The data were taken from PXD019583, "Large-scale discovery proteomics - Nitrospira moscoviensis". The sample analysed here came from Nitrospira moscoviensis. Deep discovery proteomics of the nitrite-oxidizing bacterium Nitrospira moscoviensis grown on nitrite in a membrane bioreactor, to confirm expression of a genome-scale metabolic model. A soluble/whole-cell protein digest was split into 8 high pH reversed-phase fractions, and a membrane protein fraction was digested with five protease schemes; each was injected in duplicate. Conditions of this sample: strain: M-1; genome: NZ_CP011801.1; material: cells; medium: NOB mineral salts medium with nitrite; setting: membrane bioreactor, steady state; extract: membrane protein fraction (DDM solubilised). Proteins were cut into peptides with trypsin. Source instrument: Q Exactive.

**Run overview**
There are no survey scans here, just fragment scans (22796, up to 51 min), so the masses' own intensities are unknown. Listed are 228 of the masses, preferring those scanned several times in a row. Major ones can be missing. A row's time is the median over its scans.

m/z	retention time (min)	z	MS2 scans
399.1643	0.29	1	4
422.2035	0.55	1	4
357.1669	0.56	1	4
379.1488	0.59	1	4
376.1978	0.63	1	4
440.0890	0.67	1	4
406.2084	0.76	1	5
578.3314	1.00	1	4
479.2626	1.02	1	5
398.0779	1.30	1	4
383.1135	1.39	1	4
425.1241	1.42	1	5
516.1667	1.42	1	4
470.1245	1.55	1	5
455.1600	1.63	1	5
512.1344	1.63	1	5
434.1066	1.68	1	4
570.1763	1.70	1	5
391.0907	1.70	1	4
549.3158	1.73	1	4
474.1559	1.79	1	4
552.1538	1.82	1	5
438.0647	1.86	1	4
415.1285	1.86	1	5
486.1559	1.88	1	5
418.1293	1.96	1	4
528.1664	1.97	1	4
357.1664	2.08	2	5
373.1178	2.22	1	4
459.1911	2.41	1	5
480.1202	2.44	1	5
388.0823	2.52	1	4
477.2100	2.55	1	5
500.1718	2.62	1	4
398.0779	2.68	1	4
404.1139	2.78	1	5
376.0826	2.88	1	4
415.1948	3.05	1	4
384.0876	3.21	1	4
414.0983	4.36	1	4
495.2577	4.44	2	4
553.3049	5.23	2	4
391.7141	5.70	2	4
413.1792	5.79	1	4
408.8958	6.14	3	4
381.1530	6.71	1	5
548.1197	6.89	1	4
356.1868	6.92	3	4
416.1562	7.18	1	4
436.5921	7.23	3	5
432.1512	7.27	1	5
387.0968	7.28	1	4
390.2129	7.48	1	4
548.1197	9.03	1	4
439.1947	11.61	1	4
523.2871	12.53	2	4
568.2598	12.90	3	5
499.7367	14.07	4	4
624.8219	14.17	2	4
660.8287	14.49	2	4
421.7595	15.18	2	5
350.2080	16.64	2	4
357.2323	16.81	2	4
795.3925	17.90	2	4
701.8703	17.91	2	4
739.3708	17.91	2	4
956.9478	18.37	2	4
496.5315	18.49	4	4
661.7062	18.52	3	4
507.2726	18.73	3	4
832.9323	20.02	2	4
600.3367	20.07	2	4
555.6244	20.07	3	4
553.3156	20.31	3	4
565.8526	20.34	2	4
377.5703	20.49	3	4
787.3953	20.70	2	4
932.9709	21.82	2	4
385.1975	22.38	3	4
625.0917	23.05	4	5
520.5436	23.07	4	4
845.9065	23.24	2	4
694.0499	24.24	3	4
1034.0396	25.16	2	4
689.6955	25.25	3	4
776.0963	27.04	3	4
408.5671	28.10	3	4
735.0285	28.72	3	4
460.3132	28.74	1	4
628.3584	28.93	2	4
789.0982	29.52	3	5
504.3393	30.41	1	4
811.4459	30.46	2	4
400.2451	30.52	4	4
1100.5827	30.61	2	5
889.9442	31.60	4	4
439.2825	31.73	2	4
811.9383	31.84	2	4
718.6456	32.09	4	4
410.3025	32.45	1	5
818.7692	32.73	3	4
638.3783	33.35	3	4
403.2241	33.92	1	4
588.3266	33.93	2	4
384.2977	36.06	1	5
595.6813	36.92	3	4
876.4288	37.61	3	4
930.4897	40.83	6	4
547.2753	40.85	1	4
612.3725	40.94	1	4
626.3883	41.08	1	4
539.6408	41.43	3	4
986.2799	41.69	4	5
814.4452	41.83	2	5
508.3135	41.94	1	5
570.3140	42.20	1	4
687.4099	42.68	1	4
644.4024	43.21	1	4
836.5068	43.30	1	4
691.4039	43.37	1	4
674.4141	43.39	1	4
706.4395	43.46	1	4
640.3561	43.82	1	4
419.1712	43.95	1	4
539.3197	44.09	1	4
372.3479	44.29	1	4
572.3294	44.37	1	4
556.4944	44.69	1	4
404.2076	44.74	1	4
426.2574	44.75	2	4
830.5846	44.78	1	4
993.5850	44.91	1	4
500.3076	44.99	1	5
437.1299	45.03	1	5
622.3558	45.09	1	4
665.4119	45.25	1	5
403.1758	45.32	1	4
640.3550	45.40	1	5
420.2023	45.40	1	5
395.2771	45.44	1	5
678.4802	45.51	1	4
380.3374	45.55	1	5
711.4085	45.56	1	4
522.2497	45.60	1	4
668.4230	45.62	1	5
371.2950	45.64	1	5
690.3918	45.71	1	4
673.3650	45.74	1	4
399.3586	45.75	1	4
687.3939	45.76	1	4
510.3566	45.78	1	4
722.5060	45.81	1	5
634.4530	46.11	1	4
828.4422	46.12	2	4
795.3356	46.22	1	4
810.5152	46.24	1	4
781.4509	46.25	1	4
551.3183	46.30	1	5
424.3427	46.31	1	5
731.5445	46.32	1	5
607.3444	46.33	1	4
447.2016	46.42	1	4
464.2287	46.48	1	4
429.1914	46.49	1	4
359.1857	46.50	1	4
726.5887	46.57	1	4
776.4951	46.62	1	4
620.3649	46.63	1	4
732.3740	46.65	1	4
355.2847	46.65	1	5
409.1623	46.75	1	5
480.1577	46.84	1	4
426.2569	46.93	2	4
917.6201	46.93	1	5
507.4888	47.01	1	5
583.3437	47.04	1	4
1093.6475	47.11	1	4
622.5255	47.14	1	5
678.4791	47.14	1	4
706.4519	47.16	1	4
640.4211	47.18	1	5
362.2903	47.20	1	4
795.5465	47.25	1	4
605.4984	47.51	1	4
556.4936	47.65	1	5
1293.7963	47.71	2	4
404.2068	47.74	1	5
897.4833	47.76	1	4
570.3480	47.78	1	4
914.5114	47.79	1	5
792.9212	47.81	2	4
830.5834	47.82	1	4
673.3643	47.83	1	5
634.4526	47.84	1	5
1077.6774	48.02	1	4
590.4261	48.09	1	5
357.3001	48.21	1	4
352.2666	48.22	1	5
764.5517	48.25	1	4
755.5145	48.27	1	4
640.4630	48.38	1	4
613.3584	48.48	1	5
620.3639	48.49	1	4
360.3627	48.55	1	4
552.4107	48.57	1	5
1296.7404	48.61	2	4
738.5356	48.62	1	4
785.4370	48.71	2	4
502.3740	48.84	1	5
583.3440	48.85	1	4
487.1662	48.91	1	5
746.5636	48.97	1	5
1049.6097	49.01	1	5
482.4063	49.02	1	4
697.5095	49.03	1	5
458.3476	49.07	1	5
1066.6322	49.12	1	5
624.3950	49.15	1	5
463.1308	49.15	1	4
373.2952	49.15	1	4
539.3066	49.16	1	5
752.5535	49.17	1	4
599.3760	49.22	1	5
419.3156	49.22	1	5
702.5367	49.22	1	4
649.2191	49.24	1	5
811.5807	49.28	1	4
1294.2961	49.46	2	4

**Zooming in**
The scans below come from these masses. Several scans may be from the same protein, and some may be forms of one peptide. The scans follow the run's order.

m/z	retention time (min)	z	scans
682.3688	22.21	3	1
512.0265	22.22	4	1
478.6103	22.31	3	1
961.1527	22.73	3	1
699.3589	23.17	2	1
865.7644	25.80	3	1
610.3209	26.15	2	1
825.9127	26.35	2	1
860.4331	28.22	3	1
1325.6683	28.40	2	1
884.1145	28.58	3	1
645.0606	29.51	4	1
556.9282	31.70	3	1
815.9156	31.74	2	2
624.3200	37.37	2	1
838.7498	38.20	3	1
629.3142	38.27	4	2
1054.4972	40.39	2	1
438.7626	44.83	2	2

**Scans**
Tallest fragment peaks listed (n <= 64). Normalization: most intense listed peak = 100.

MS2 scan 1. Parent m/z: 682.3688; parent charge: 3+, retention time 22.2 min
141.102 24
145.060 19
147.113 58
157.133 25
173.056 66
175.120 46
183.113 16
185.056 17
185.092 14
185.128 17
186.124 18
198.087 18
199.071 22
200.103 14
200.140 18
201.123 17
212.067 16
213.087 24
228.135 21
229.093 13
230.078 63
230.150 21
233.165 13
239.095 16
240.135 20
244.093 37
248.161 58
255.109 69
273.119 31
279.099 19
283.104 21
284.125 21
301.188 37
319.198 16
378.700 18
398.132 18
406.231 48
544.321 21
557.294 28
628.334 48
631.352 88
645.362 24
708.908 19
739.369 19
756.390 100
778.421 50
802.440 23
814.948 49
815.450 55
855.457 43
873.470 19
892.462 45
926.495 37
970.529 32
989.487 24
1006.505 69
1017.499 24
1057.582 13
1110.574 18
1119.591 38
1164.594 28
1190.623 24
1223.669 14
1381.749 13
Assigned peaks: y1 = 147.11, y3 = 301.19, y5 = 544.32, y6 = 631.35, y7 = 778.42, y8 = 892.46, y9 = 1006.51, y10 = 1119.59, y11 = 1190.62, b5 = 557.29, b6 = 628.33, b7 = 756.39, b7^2+ = 378.70, b8 = 855.46, b9 = 926.50, y2-H2O = 186.12, y9-NH3 = 989.49, b2-H2O = 240.14, b7-NH3 = 739.37, a2 = 230.15, int. AL-CO = 157.13, int. AL = 185.13, int. AQ = 200.10, int. QV-CO = 200.14, int. QV = 228.14, int. NN = 229.09
Candidates, best first:
1. KELDAAQVALNNFSSRPGK - 99%

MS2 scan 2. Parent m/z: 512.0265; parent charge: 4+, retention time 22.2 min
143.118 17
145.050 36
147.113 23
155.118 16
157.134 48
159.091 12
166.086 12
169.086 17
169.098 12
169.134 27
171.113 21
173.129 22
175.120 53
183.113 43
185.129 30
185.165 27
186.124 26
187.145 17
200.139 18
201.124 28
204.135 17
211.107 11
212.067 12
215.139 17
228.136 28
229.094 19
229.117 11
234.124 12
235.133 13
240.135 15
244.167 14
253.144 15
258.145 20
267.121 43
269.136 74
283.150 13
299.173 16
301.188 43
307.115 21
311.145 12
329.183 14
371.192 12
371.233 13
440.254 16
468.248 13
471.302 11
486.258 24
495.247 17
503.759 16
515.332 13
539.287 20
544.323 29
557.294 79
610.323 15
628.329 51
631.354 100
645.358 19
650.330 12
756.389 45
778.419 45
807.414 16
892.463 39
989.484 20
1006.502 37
The same neutral mass as scan 1, at another charge and at about the same time. Recurring here: that scan's b7, y1, y3, y5, y6, y7, y8 and y9.
Assigned peaks: y1 = 147.11, y2 = 204.14, y3 = 301.19, y5 = 544.32, y6 = 631.35, y7 = 778.42, y8 = 892.46, y9 = 1006.50, y9^2+ = 503.76, y12^2+ = 645.36, b2 = 258.15, b3 = 371.23, b4 = 486.26, b5 = 557.29, b6 = 628.33, b7 = 756.39, y2-H2O = 186.12, y4-NH3 = 440.25, y9-NH3 = 989.48, y9-NH3^2+ = 495.25, b2-H2O = 240.14, b4-H2O = 468.25, b5-H2O = 539.29, b6-H2O = 610.32, int. VA-CO = 143.12, int. AL-CO = 157.13, int. VA = 171.11, int. AL = 185.13, int. QV-CO = 200.14, int. LD-CO = 201.12, int. QV = 228.14, int. NN = 229.09, int. LD = 229.12, int. AQV = 299.17, int. LDAA = 371.19
Candidates, best first:
1. KELDAAQVALNNFSSRPGK - 99%

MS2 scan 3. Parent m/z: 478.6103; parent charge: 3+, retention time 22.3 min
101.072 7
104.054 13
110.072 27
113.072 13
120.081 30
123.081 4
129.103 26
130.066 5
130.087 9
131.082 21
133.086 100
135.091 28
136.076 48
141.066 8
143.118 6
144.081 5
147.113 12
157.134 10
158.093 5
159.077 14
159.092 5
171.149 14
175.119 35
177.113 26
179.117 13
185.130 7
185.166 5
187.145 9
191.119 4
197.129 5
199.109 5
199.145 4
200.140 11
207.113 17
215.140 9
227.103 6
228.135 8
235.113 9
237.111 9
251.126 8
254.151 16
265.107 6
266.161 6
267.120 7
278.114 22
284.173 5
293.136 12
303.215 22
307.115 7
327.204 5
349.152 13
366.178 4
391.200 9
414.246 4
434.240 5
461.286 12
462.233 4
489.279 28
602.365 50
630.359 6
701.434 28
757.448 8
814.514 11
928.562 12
Assigned peaks: y1 = 175.12, y2 = 303.22, y4 = 489.28, y5 = 602.37, y6 = 701.43, y7 = 814.51, y8 = 928.56, b2 = 159.08, b12^2+ = 630.36, y1-NH3 = 158.09, y3-H2O = 414.25, b2-H2O = 141.07, b3-H2O = 254.15, a2 = 131.08, int. NLV = 327.20, int. AYN = 349.15, int. YNL = 391.20, int. LAYN = 462.23, imm Y = 136.08
Candidates, best first:
1. GTLAYNLVLGEKR - 99%

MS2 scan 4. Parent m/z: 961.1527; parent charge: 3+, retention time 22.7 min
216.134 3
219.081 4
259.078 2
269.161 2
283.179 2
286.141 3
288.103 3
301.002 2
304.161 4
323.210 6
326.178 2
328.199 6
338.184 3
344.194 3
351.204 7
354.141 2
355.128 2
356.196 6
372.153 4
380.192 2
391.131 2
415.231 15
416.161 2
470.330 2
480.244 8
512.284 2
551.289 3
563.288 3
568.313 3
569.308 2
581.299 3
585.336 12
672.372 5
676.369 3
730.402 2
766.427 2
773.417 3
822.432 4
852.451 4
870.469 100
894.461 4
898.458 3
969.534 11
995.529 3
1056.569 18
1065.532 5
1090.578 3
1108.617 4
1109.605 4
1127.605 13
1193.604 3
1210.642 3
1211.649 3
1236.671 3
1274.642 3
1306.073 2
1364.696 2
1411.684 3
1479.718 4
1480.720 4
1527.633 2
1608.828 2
Assigned peaks: y2 = 304.16, y5 = 585.34, y6 = 672.37, y7 = 773.42, y8 = 870.47, y9 = 969.53, y10 = 1056.57, y11 = 1127.61, y12 = 1274.64, b2 = 216.13, b4 = 344.19, b5 = 415.23, b6 = 512.28, b7 = 569.31, b10 = 894.46, b11 = 995.53, b12 = 1108.62, b13 = 1236.67, b14 = 1364.70, y5-NH3 = 568.31, y8-H2O = 852.45, y11-H2O = 1109.61, y12-CH4SO = 1210.64, b3-H2O = 269.16, b4-H2O = 326.18, b7-H2O = 551.29, b12-H2O = 1090.58, int. M[+15.9949]A = 219.08, int. PTS = 286.14, int. KAGA = 328.20, int. PGPV = 351.20, int. QQD = 372.15, int. DQM[+15.9949] = 391.13, int. PGPVE = 480.24, y12-CH4SO iso1 = 1211.65
Candidates, best first:
1. SKAGAPGPVETIQQDQM[+15.9949]ASVPTSPAIER - 99%

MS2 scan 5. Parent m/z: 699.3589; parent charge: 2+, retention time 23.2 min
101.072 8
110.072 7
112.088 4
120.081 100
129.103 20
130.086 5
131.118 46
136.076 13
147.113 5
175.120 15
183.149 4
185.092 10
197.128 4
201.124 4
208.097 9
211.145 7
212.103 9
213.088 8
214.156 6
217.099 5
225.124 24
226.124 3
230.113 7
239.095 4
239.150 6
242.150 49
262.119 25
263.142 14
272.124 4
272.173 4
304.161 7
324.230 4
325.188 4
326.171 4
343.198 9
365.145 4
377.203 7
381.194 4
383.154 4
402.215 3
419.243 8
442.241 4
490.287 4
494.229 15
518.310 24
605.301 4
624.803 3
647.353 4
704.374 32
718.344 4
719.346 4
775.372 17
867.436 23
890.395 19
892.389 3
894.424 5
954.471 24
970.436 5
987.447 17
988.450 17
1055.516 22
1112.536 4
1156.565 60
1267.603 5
Assigned peaks: y2 = 263.14, y3 = 419.24, y4 = 518.31, y5 = 647.35, y6 = 704.37, y7 = 867.44, y8 = 954.47, y9 = 1055.52, y10 = 1156.57, b2 = 242.15, b3 = 343.20, y3-NH3 = 402.22, y11-NH3 = 1267.60, b2-NH3 = 225.12, b3-H2O = 325.19, b3-NH3 = 326.17, a2 = 214.16, int. QT-H2O = 212.10, int. QT = 230.11, int. GEVR = 442.24, imm Q = 101.07, imm R-NH3 = 112.09, imm F = 120.08, imm Y = 136.08
Candidates, best first:
1. IQTTSYGEVRPF - 99%

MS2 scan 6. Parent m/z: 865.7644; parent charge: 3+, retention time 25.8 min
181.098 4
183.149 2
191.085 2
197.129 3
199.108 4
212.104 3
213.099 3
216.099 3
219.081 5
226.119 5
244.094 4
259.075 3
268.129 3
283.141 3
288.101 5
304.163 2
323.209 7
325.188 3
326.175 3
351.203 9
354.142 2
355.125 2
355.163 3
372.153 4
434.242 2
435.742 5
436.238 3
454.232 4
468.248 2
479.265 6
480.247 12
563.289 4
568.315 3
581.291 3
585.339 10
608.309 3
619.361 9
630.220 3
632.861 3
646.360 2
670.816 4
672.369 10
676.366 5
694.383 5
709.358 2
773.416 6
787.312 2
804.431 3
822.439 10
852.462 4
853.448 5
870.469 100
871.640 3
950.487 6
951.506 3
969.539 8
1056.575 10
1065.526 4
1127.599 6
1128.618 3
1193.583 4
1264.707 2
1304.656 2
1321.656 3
Compared with scan 4, this peptide measures about 286.16 Da lighter. Shared peaks include scan 4's y2, y5, y6, y7, y8, y9, y10 and y11. Moved by the same mass: scan 4's b6 to 226.12 (b3 here), b7 to 283.14 (b4 here), b10 to 608.31 (b7 here), b11 to 709.36 (b8 here), b12 to 822.44 (b9 here).
Assigned peaks: y2 = 304.16, y5 = 585.34, y6 = 672.37, y7 = 773.42, y8 = 870.47, y8^2+ = 435.74, y9 = 969.54, y10 = 1056.58, y11 = 1127.60, b3 = 226.12, b4 = 283.14, b6 = 479.27, b7 = 608.31, b8 = 709.36, b9 = 822.44, b10 = 950.49, b12 = 1193.58, b13 = 1321.66, y5-NH3 = 568.32, y8-H2O = 852.46, y8-NH3 = 853.45, b9-H2O = 804.43, int. PT-H2O = 181.10, int. M[+15.9949]A-CO = 191.09, int. PV = 197.13, int. PT = 199.11, int. QD-CO = 216.10, int. M[+15.9949]A = 219.08, int. QD = 244.09, int. PGPV = 351.20, int. QQD = 372.15, int. PTSPA = 454.23, int. PGPVE = 480.25, int. PGPVET = 581.29
Candidates, best first:
1. GAPGPVETIQQDQM[+15.9949]ASVPTSPAIER - 99%

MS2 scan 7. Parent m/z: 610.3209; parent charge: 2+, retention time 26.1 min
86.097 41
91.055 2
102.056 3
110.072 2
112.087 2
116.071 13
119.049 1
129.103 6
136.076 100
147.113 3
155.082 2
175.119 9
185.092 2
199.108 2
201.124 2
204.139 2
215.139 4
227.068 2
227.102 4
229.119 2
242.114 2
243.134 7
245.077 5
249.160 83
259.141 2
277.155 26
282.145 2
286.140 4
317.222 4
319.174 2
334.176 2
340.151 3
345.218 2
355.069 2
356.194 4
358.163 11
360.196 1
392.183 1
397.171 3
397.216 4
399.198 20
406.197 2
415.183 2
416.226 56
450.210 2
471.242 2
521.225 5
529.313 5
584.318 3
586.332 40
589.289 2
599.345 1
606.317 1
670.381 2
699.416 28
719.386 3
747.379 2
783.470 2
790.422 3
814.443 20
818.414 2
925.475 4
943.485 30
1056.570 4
Assigned peaks: y1 = 175.12, y3 = 319.17, y4 = 416.23, y5 = 529.31, y6 = 586.33, y7 = 699.42, y8 = 814.44, y9 = 943.49, y10 = 1056.57, b2 = 277.16, b3 = 406.20, b4 = 521.23, y4-NH3 = 399.20, y9-H2O = 925.48, a2 = 249.16, int. PG = 155.08, int. DL-CO = 201.12, int. LE-CO = 215.14, int. ED-H2O = 227.07, int. DL = 229.12, int. PGS = 242.11, int. LE = 243.13, int. ED = 245.08, int. DLG = 286.14, int. LED-H2O = 340.15, int. LED = 358.16, int. EDLG = 415.18, int. LEDL = 471.24, imm L/I = 86.10, imm E = 102.06, imm R-NH3 = 112.09, imm Y = 136.08
Candidates, best first:
1. YLEDLGIPGSR - 99%

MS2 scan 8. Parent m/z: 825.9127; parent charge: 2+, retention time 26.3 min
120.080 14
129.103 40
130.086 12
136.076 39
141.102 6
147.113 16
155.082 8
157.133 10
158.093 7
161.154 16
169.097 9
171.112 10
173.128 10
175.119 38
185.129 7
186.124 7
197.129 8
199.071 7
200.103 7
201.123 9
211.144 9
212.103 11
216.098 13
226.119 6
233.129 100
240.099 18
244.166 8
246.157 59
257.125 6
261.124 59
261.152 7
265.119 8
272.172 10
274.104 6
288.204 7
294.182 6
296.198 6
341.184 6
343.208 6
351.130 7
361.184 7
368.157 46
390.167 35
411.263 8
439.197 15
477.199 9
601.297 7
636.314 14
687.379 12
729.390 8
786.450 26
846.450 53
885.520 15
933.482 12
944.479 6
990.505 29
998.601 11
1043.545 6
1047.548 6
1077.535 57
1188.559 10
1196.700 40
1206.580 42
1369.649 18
Assigned peaks: y1 = 175.12, y2 = 246.16, y3 = 361.18, y5 = 636.31, y7 = 846.45, y8 = 933.48, y9 = 990.51, y10 = 1077.54, y11 = 1206.58, y12 = 1369.65, b2 = 185.13, y1-NH3 = 158.09, y11-H2O = 1188.56, a2 = 157.13, int. ESG = 274.10, int. PYE = 390.17, int. PYES = 477.20, int. PLFQD = 601.30, imm F = 120.08, imm Y = 136.08
Candidates, best first:
1. LAPYESGSPLFQDAR - 99%

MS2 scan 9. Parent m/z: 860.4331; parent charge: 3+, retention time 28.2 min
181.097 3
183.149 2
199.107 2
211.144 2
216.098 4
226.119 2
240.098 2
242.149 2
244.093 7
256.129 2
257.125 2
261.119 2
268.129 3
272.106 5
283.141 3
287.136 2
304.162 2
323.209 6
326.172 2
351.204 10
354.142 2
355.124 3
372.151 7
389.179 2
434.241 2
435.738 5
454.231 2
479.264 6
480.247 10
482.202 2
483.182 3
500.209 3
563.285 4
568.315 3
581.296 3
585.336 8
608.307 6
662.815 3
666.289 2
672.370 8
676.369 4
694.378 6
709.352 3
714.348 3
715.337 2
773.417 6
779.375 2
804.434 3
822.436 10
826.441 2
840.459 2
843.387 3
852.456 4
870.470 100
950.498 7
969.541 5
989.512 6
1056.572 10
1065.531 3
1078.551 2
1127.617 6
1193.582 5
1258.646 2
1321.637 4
Against scan 6, this peptide measures about 15.99 Da lighter. The peaks in common include that scan's y5, y6, y7, y8, y8^2+, y9, y10 and y11.
Assigned peaks: y2 = 304.16, y5 = 585.34, y6 = 672.37, y7 = 773.42, y8 = 870.47, y8^2+ = 435.74, y9 = 969.54, y10 = 1056.57, y11 = 1127.62, y12 = 1258.65, b3 = 226.12, b4 = 283.14, b6 = 479.26, b7 = 608.31, b8 = 709.35, b9 = 822.44, b10 = 950.50, b11 = 1078.55, b12 = 1193.58, b13 = 1321.64, y2-NH3 = 287.14, y5-NH3 = 568.32, y8-H2O = 852.46, b9-H2O = 804.43, int. PT-H2O = 181.10, int. PT = 199.11, int. QD-CO = 216.10, int. IQ = 242.15, int. QD = 244.09, int. SPA = 256.13, int. QQ = 257.13, int. PVE = 326.17, int. PGPV = 351.20, int. QQD = 372.15, int. PTSPA = 454.23, int. PGPVE = 480.25, int. QQDQ = 500.21, int. PGPVET = 581.30
Candidates, best first:
1. GAPGPVETIQQDQMASVPTSPAIER - 99%

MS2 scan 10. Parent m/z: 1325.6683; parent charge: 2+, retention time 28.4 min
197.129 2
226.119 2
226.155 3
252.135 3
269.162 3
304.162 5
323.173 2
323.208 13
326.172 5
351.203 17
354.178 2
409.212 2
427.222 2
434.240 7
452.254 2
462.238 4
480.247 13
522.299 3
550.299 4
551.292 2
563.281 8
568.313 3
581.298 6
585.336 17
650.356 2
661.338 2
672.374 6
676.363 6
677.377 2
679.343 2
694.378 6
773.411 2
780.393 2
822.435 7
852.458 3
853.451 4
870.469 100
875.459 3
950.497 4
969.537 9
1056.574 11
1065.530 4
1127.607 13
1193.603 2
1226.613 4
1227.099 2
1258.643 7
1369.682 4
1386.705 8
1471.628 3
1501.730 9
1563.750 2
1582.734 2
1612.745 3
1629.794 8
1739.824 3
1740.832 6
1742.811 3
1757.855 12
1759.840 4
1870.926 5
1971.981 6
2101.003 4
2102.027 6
Relative to scan 9, the neutral mass is about 71.04 Da heavier. Recurring here: that scan's y5, y6, y7, y8, y9, y10, y11 and y12. Shifted by that mass: that scan's b4 to 354.18 (b5 here), b6 to 550.30 (b7 here), b7 to 679.34 (b8 here), b8 to 780.39 (b9 here).
Assigned peaks: y2 = 304.16, y5 = 585.34, y6 = 672.37, y7 = 773.41, y8 = 870.47, y9 = 969.54, y10 = 1056.57, y11 = 1127.61, y12 = 1258.64, y13 = 1386.71, y14 = 1501.73, y15 = 1629.79, y16 = 1757.86, y17 = 1870.93, y18 = 1971.98, y19 = 2101.00, b5 = 354.18, b7 = 550.30, b8 = 679.34, b9 = 780.39, y5-NH3 = 568.31, y8-H2O = 852.46, y8-NH3 = 853.45, y13-NH3 = 1369.68, y16-H2O = 1739.82, y16-NH3 = 1740.83, b8-H2O = 661.34, b10-H2O = 875.46, int. PV = 197.13, int. GAP = 226.12, int. PGP = 252.14, int. APGP = 323.17, int. PVE = 326.17, int. PGPV = 351.20, int. PVET = 427.22, int. PGPVE = 480.25, int. PGPVET = 581.30
Candidates, best first:
1. AGAPGPVETIQQDQMASVPTSPAIER - 99%

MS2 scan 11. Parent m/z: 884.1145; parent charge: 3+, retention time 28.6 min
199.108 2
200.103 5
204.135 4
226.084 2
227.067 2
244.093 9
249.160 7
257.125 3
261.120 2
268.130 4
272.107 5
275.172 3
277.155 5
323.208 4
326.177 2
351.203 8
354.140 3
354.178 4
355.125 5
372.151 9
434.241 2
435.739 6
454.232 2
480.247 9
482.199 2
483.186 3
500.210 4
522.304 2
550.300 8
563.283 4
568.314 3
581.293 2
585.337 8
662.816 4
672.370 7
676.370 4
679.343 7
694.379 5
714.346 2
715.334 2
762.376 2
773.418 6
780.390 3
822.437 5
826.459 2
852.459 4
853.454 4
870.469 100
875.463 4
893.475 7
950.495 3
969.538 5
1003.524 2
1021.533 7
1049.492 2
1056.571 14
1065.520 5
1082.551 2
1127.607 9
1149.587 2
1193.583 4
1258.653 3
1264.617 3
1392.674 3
Same neutral mass as scan 10, in a different charge state and at about the same time. Shared peaks include that scan's y5, y6, y7, y8, y9, y10, y11 and y12.
Assigned peaks: y5 = 585.34, y6 = 672.37, y7 = 773.42, y8 = 870.47, y8^2+ = 435.74, y9 = 969.54, y10 = 1056.57, y11 = 1127.61, y12 = 1258.65, b3 = 200.10, b5 = 354.18, b7 = 550.30, b8 = 679.34, b9 = 780.39, b10 = 893.48, b11 = 1021.53, b12 = 1149.59, b13 = 1264.62, b14 = 1392.67, y5-NH3 = 568.31, y8-H2O = 852.46, b9-H2O = 762.38, b10-H2O = 875.46, b11-H2O = 1003.52, a7 = 522.30, int. PT = 199.11, int. QD = 244.09, int. QQ = 257.13, int. PGPV = 351.20, int. QQD = 372.15, int. PTSPA = 454.23, int. PGPVE = 480.25, int. QQDQ = 500.21, int. PGPVET = 581.29
Candidates, best first:
1. AGAPGPVETIQQDQMASVPTSPAIER - 99%

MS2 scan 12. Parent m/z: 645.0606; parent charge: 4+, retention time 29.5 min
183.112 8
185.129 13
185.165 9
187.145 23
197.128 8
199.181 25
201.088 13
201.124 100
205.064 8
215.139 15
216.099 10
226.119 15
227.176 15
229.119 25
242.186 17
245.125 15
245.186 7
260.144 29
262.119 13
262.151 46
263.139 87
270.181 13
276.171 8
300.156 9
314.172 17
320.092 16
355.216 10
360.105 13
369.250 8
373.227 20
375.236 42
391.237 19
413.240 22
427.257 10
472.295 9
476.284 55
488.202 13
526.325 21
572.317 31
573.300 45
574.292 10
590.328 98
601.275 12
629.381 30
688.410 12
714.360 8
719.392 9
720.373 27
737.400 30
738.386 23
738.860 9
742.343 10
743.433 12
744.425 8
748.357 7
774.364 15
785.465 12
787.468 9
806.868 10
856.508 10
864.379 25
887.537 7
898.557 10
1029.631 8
Assigned peaks: y2 = 262.15, y3 = 375.24, y4 = 476.28, y5 = 590.33, y6 = 737.40, b2 = 229.12, b7 = 774.36, b13^2+ = 742.34, b14^2+ = 806.87, b15^2+ = 864.38, y2-NH3 = 245.13, y5-H2O = 572.32, y5-NH3 = 573.30, y6-H2O = 719.39, y6-NH3 = 720.37, a2 = 201.12, int. TI-CO = 187.15, int. TI-H2O = 197.13, int. TI = 215.14, int. NT = 216.10, int. FN = 262.12, int. FK = 276.17, int. DED = 360.11, int. KDED = 488.20
Candidates, best first:
1. DLSNKSEMSTFKDEDIFNTISR - 90%

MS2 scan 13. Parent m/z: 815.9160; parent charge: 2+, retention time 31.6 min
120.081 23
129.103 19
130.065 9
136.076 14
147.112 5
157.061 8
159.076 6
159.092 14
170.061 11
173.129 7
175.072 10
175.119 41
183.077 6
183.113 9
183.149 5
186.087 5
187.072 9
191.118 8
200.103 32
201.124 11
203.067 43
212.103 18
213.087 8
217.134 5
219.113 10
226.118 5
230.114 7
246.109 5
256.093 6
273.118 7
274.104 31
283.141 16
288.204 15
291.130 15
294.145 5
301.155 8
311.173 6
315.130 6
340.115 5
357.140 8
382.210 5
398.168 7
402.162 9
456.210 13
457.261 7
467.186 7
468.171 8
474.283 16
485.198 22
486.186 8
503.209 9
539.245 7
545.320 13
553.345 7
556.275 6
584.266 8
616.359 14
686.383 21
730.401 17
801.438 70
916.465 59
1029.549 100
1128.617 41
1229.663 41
Assigned peaks: y1 = 175.12, y2 = 288.20, y3 = 474.28, y4 = 545.32, y5 = 616.36, y6 = 730.40, y7 = 801.44, y8 = 916.47, y9 = 1029.55, y10 = 1128.62, y11 = 1229.66, b2 = 203.07, b3 = 274.10, b4 = 402.16, b5 = 503.21, y3-NH3 = 457.26, b3-H2O = 256.09, b5-H2O = 485.20, b5-NH3 = 486.19, b6-H2O = 584.27, a2 = 175.07, a3 = 246.11, int. DA-CO = 159.08, int. TV-CO = 173.13, int. TV-H2O = 183.11, int. AN = 186.09, int. DA = 187.07, int. AQ = 200.10, int. TV = 201.12, int. QT-H2O = 212.10, int. QT = 230.11, int. DAQ = 315.13, imm W = 159.09
Candidates, best first:
1. SDAQTVLDANAAWLR - 99%

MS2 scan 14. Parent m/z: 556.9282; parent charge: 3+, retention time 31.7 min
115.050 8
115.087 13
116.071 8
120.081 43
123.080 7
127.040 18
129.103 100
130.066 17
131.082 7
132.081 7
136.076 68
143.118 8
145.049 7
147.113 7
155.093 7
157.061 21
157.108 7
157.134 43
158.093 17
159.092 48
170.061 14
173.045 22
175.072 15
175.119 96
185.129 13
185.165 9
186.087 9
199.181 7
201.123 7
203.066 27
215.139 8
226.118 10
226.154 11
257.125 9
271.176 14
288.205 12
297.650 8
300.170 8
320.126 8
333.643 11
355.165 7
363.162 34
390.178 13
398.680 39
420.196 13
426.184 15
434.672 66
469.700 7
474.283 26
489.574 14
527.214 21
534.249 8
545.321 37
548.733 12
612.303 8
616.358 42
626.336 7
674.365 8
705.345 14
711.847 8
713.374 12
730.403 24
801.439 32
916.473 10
Relative to scan 13, this peptide measures about 37.95 Da heavier. The peaks in common include that scan's b2, y1, y2, y3, y4, y5, y6 and y7.
Assigned peaks: y1 = 175.12, y2 = 288.21, y3 = 474.28, y4 = 545.32, y5 = 616.36, y6 = 730.40, y7 = 801.44, y9^2+ = 534.25, y13^3+ = 489.57, b2 = 203.07, y1-H2O = 157.11, y1-NH3 = 158.09, y2-NH3 = 271.18, y5-NH3^2+ = 300.17, y6-NH3 = 713.37, a2 = 175.07, int. ANA = 257.13, imm W = 159.09
Candidates, best first:
1. SDAQTVLDANAAWLR with a calcium ion in place of two protons (+37.947 Da); the site is not settled - 90%

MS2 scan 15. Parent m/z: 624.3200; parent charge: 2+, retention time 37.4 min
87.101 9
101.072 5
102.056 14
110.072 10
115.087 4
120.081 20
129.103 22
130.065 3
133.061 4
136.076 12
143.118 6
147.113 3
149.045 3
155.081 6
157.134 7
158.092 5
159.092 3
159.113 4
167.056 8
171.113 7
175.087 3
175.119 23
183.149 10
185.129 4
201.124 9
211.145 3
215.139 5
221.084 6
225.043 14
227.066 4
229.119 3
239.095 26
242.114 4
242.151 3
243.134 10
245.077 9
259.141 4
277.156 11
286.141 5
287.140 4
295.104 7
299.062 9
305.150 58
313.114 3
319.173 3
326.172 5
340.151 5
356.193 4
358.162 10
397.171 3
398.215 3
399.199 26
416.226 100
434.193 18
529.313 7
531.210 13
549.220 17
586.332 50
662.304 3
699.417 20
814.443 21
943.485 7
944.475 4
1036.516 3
Compared with scan 7, this peptide measures about 28.00 Da heavier. Shared peaks include scan 7's y1, y3, y4, y5, y6, y7, y8 and y9. Shifted by that mass: scan 7's b2 to 305.15, b3 to 434.19, b4 to 549.22.
Assigned peaks: y1 = 175.12, y3 = 319.17, y4 = 416.23, y5 = 529.31, y6 = 586.33, y7 = 699.42, y8 = 814.44, y9 = 943.49, b2 = 305.15, b3 = 434.19, b4 = 549.22, b5 = 662.30, y1-NH3 = 158.09, y4-H2O = 398.22, y4-NH3 = 399.20, b2-H2O = 287.14, b4-H2O = 531.21, a2 = 277.16, int. LG-CO = 143.12, int. PG = 155.08, int. LG = 171.11, int. IP-CO = 183.15, int. DL-CO = 201.12, int. IP = 211.15, int. LE-CO = 215.14, int. ED-H2O = 227.07, int. DL = 229.12, int. PGS = 242.11, int. LE = 243.13, int. ED = 245.08, int. DLG = 286.14, int. LED-H2O = 340.15, int. LED = 358.16, imm E = 102.06, imm Y = 136.08
Candidates, best first:
1. [+27.9949]-YLEDLGIPGSR - 90%

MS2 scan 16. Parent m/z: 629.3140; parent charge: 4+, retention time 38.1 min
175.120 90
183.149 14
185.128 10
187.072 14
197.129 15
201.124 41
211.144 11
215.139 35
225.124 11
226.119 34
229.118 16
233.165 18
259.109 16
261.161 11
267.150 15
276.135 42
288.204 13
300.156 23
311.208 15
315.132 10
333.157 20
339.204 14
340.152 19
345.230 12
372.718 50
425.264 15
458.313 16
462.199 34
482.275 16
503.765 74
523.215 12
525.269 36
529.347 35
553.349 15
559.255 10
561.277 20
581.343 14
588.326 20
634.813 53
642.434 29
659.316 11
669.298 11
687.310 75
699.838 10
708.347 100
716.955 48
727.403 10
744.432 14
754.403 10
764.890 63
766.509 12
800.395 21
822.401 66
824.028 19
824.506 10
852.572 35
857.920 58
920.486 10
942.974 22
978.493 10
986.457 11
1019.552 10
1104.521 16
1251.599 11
Assigned peaks: y1 = 175.12, y2 = 288.20, y3 = 425.26, y4 = 588.33, y5 = 744.43, y5^2+ = 372.72, y7^2+ = 503.77, y8^2+ = 561.28, y9^2+ = 634.81, y10^2+ = 708.35, y11^2+ = 764.89, y12^2+ = 822.40, y13^2+ = 857.92, y15^2+ = 942.97, y16^2+ = 978.49, b2 = 276.14, b3 = 333.16, b4 = 462.20, b5 = 559.26, b7 = 687.31, b8 = 800.40, b10 = 986.46, y5-NH3 = 727.40, y8-NH3 = 1104.52, y9-NH3 = 1251.60, y10-NH3^2+ = 699.84, b2-NH3 = 259.11, b7-H2O = 669.30, a7 = 659.32, int. LA = 185.13, int. GE = 187.07, int. DI-CO = 201.12, int. PAG = 226.12, int. DI = 229.12, int. IF-CO = 233.17, int. IF = 261.16, int. LAD = 300.16, int. QGE = 315.13, int. PAGL = 339.20, int. PAGLAD = 525.27
Candidates, best first:
1. FQGEPAGLADIFFDFDRYHIR - 99%

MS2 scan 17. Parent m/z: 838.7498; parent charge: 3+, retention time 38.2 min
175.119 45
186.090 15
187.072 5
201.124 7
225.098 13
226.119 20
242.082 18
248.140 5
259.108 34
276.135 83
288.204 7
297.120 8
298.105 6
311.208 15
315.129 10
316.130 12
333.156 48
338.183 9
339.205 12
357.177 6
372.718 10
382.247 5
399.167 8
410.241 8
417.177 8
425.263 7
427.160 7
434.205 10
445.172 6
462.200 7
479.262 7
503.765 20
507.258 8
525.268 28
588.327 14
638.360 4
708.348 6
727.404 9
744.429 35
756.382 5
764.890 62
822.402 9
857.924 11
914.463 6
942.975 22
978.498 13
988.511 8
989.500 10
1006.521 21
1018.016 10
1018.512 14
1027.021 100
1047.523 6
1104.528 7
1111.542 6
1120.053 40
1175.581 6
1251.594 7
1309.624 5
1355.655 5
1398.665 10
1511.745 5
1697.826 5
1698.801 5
The same neutral mass as scan 16, in a different charge state and at about the same time. The peaks in common include that scan's y5^2+, y7^2+, y10^2+, y11^2+, y12^2+, y13^2+, y15^2+ and y16^2+.
Assigned peaks: y1 = 175.12, y2 = 288.20, y3 = 425.26, y4 = 588.33, y5 = 744.43, y5^2+ = 372.72, y7 = 1006.52, y7^2+ = 503.77, y10^2+ = 708.35, y11^2+ = 764.89, y12^2+ = 822.40, y13^2+ = 857.92, y14^2+ = 914.46, y15^2+ = 942.98, y16^2+ = 978.50, y17^2+ = 1027.02, y19^2+ = 1120.05, b2 = 276.14, b3 = 333.16, b4 = 462.20, y5-NH3 = 727.40, y7-H2O = 988.51, y7-NH3 = 989.50, y8-NH3 = 1104.53, y9-NH3 = 1251.59, y10-NH3 = 1398.67, y11-NH3 = 1511.75, y11-NH3^2+ = 756.38, y13-NH3 = 1697.83, y17-H2O^2+ = 1018.02, y17-NH3^2+ = 1018.51, y19-NH3^2+ = 1111.54, b2-NH3 = 259.11, b3-NH3 = 316.13, b4-NH3 = 445.17, a2 = 248.14, a4 = 434.21, int. QG = 186.09, int. GE = 187.07, int. PAG = 226.12, int. QGE-H2O = 297.12, int. QGE = 315.13, int. PAGL = 339.21, int. GLAD = 357.18, int. PAGLA = 410.24, int. PAGLAD = 525.27
Candidates, best first:
1. FQGEPAGLADIFFDFDRYHIR - 99%

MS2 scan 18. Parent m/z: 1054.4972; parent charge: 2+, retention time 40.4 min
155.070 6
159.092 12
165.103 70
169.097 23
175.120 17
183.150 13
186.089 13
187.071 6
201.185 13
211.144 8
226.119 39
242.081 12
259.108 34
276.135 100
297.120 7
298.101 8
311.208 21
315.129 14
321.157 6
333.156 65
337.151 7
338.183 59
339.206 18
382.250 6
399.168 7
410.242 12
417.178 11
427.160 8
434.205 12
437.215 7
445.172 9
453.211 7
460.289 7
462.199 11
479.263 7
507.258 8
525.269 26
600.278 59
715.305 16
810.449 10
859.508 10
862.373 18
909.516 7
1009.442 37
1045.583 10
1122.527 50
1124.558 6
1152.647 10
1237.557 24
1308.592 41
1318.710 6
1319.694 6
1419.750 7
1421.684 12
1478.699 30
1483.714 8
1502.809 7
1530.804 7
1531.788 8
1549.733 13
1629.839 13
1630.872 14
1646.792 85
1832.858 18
Compared with scan 16, the neutral mass is about 406.25 Da lighter. Shared peaks include that scan's b2, b3 and b4. Moved by the same mass: scan 16's y5 to 338.18 (y2 here).
Assigned peaks: y2 = 338.18, y3 = 453.21, y4 = 600.28, y5 = 715.31, y6 = 862.37, y7 = 1009.44, y8 = 1122.53, y9 = 1237.56, y10 = 1308.59, y11 = 1421.68, y12 = 1478.70, y13 = 1549.73, y14 = 1646.79, y16 = 1832.86, b2 = 276.14, b3 = 333.16, b4 = 462.20, y2-NH3 = 321.16, b2-NH3 = 259.11, b4-NH3 = 445.17, a4 = 434.21, int. PA = 169.10, int. QG = 186.09, int. GE = 187.07, int. PAG = 226.12, int. QGE-H2O = 297.12, int. QGE = 315.13, int. PAGLA = 410.24, int. PAGLAD = 525.27
Candidates, best first:
1. FQGEPAGLADIFFDFDRY - 99%

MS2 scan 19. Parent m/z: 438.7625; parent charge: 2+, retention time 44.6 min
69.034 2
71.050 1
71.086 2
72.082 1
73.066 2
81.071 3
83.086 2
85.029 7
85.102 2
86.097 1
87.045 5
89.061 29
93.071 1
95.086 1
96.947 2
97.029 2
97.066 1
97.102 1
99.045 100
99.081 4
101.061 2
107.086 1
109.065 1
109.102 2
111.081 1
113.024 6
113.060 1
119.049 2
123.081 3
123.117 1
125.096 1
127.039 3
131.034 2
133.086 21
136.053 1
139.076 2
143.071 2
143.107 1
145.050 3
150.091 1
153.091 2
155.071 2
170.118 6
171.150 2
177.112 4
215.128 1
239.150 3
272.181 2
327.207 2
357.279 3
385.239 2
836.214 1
Assigned peaks: nothing assigned
Candidates, best first: unidentified

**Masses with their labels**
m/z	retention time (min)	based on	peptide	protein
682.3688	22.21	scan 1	KELDAAQVALNNFSSRPGK	Putative dihem cytochrome c (A0A0K2G990)
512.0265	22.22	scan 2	KELDAAQVALNNFSSRPGK	Putative dihem cytochrome c (A0A0K2G990)
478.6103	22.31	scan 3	GTLAYNLVLGEKR	pal
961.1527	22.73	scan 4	SKAGAPGPVETIQQDQM[+15.9949]ASVPTSPAIER	pal
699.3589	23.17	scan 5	IQTTSYGEVRPF	pal
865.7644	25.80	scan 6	GAPGPVETIQQDQM[+15.9949]ASVPTSPAIER	pal
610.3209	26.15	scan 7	YLEDLGIPGSR	pal
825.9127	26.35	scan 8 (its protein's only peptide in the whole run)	LAPYESGSPLFQDAR	nuoA (rests on one peptide)
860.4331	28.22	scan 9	GAPGPVETIQQDQMASVPTSPAIER	pal
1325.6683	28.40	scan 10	AGAPGPVETIQQDQMASVPTSPAIER	pal
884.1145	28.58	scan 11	AGAPGPVETIQQDQMASVPTSPAIER	pal
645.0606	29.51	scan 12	DLSNKSEMSTFKDEDIFNTISR	Putative dihem cytochrome c (A0A0K2G990)
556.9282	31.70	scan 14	SDAQTVLDANAAWLR and a calcium ion in place of two protons (+37.947 Da), position not fixed by the fragments	pal
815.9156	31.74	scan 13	SDAQTVLDANAAWLR	pal
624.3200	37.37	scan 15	[+27.9949]-YLEDLGIPGSR	pal
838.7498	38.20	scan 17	FQGEPAGLADIFFDFDRYHIR	pal
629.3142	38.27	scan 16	FQGEPAGLADIFFDFDRYHIR	pal
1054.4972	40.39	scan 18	FQGEPAGLADIFFDFDRY	pal
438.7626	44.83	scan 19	unassigned	-

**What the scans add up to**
- Scans 1, 2 and 12: 2 peptides of Putative dihem cytochrome c (NITMOv2_0741, A0A0K2G990). These scans cover residues 68-89 and 202-220 of its 333 residues.
- Scans 3, 4, 5, 6, 7, 9, 10, 11, 13, 14, 15, 16, 17 and 18: 9 peptides of Peptidoglycan-associated lipoprotein (pal, A0A0K2GHI1). These scans cover residues 43-70, 120-155, 172-184 and 191-213 of its 233 residues.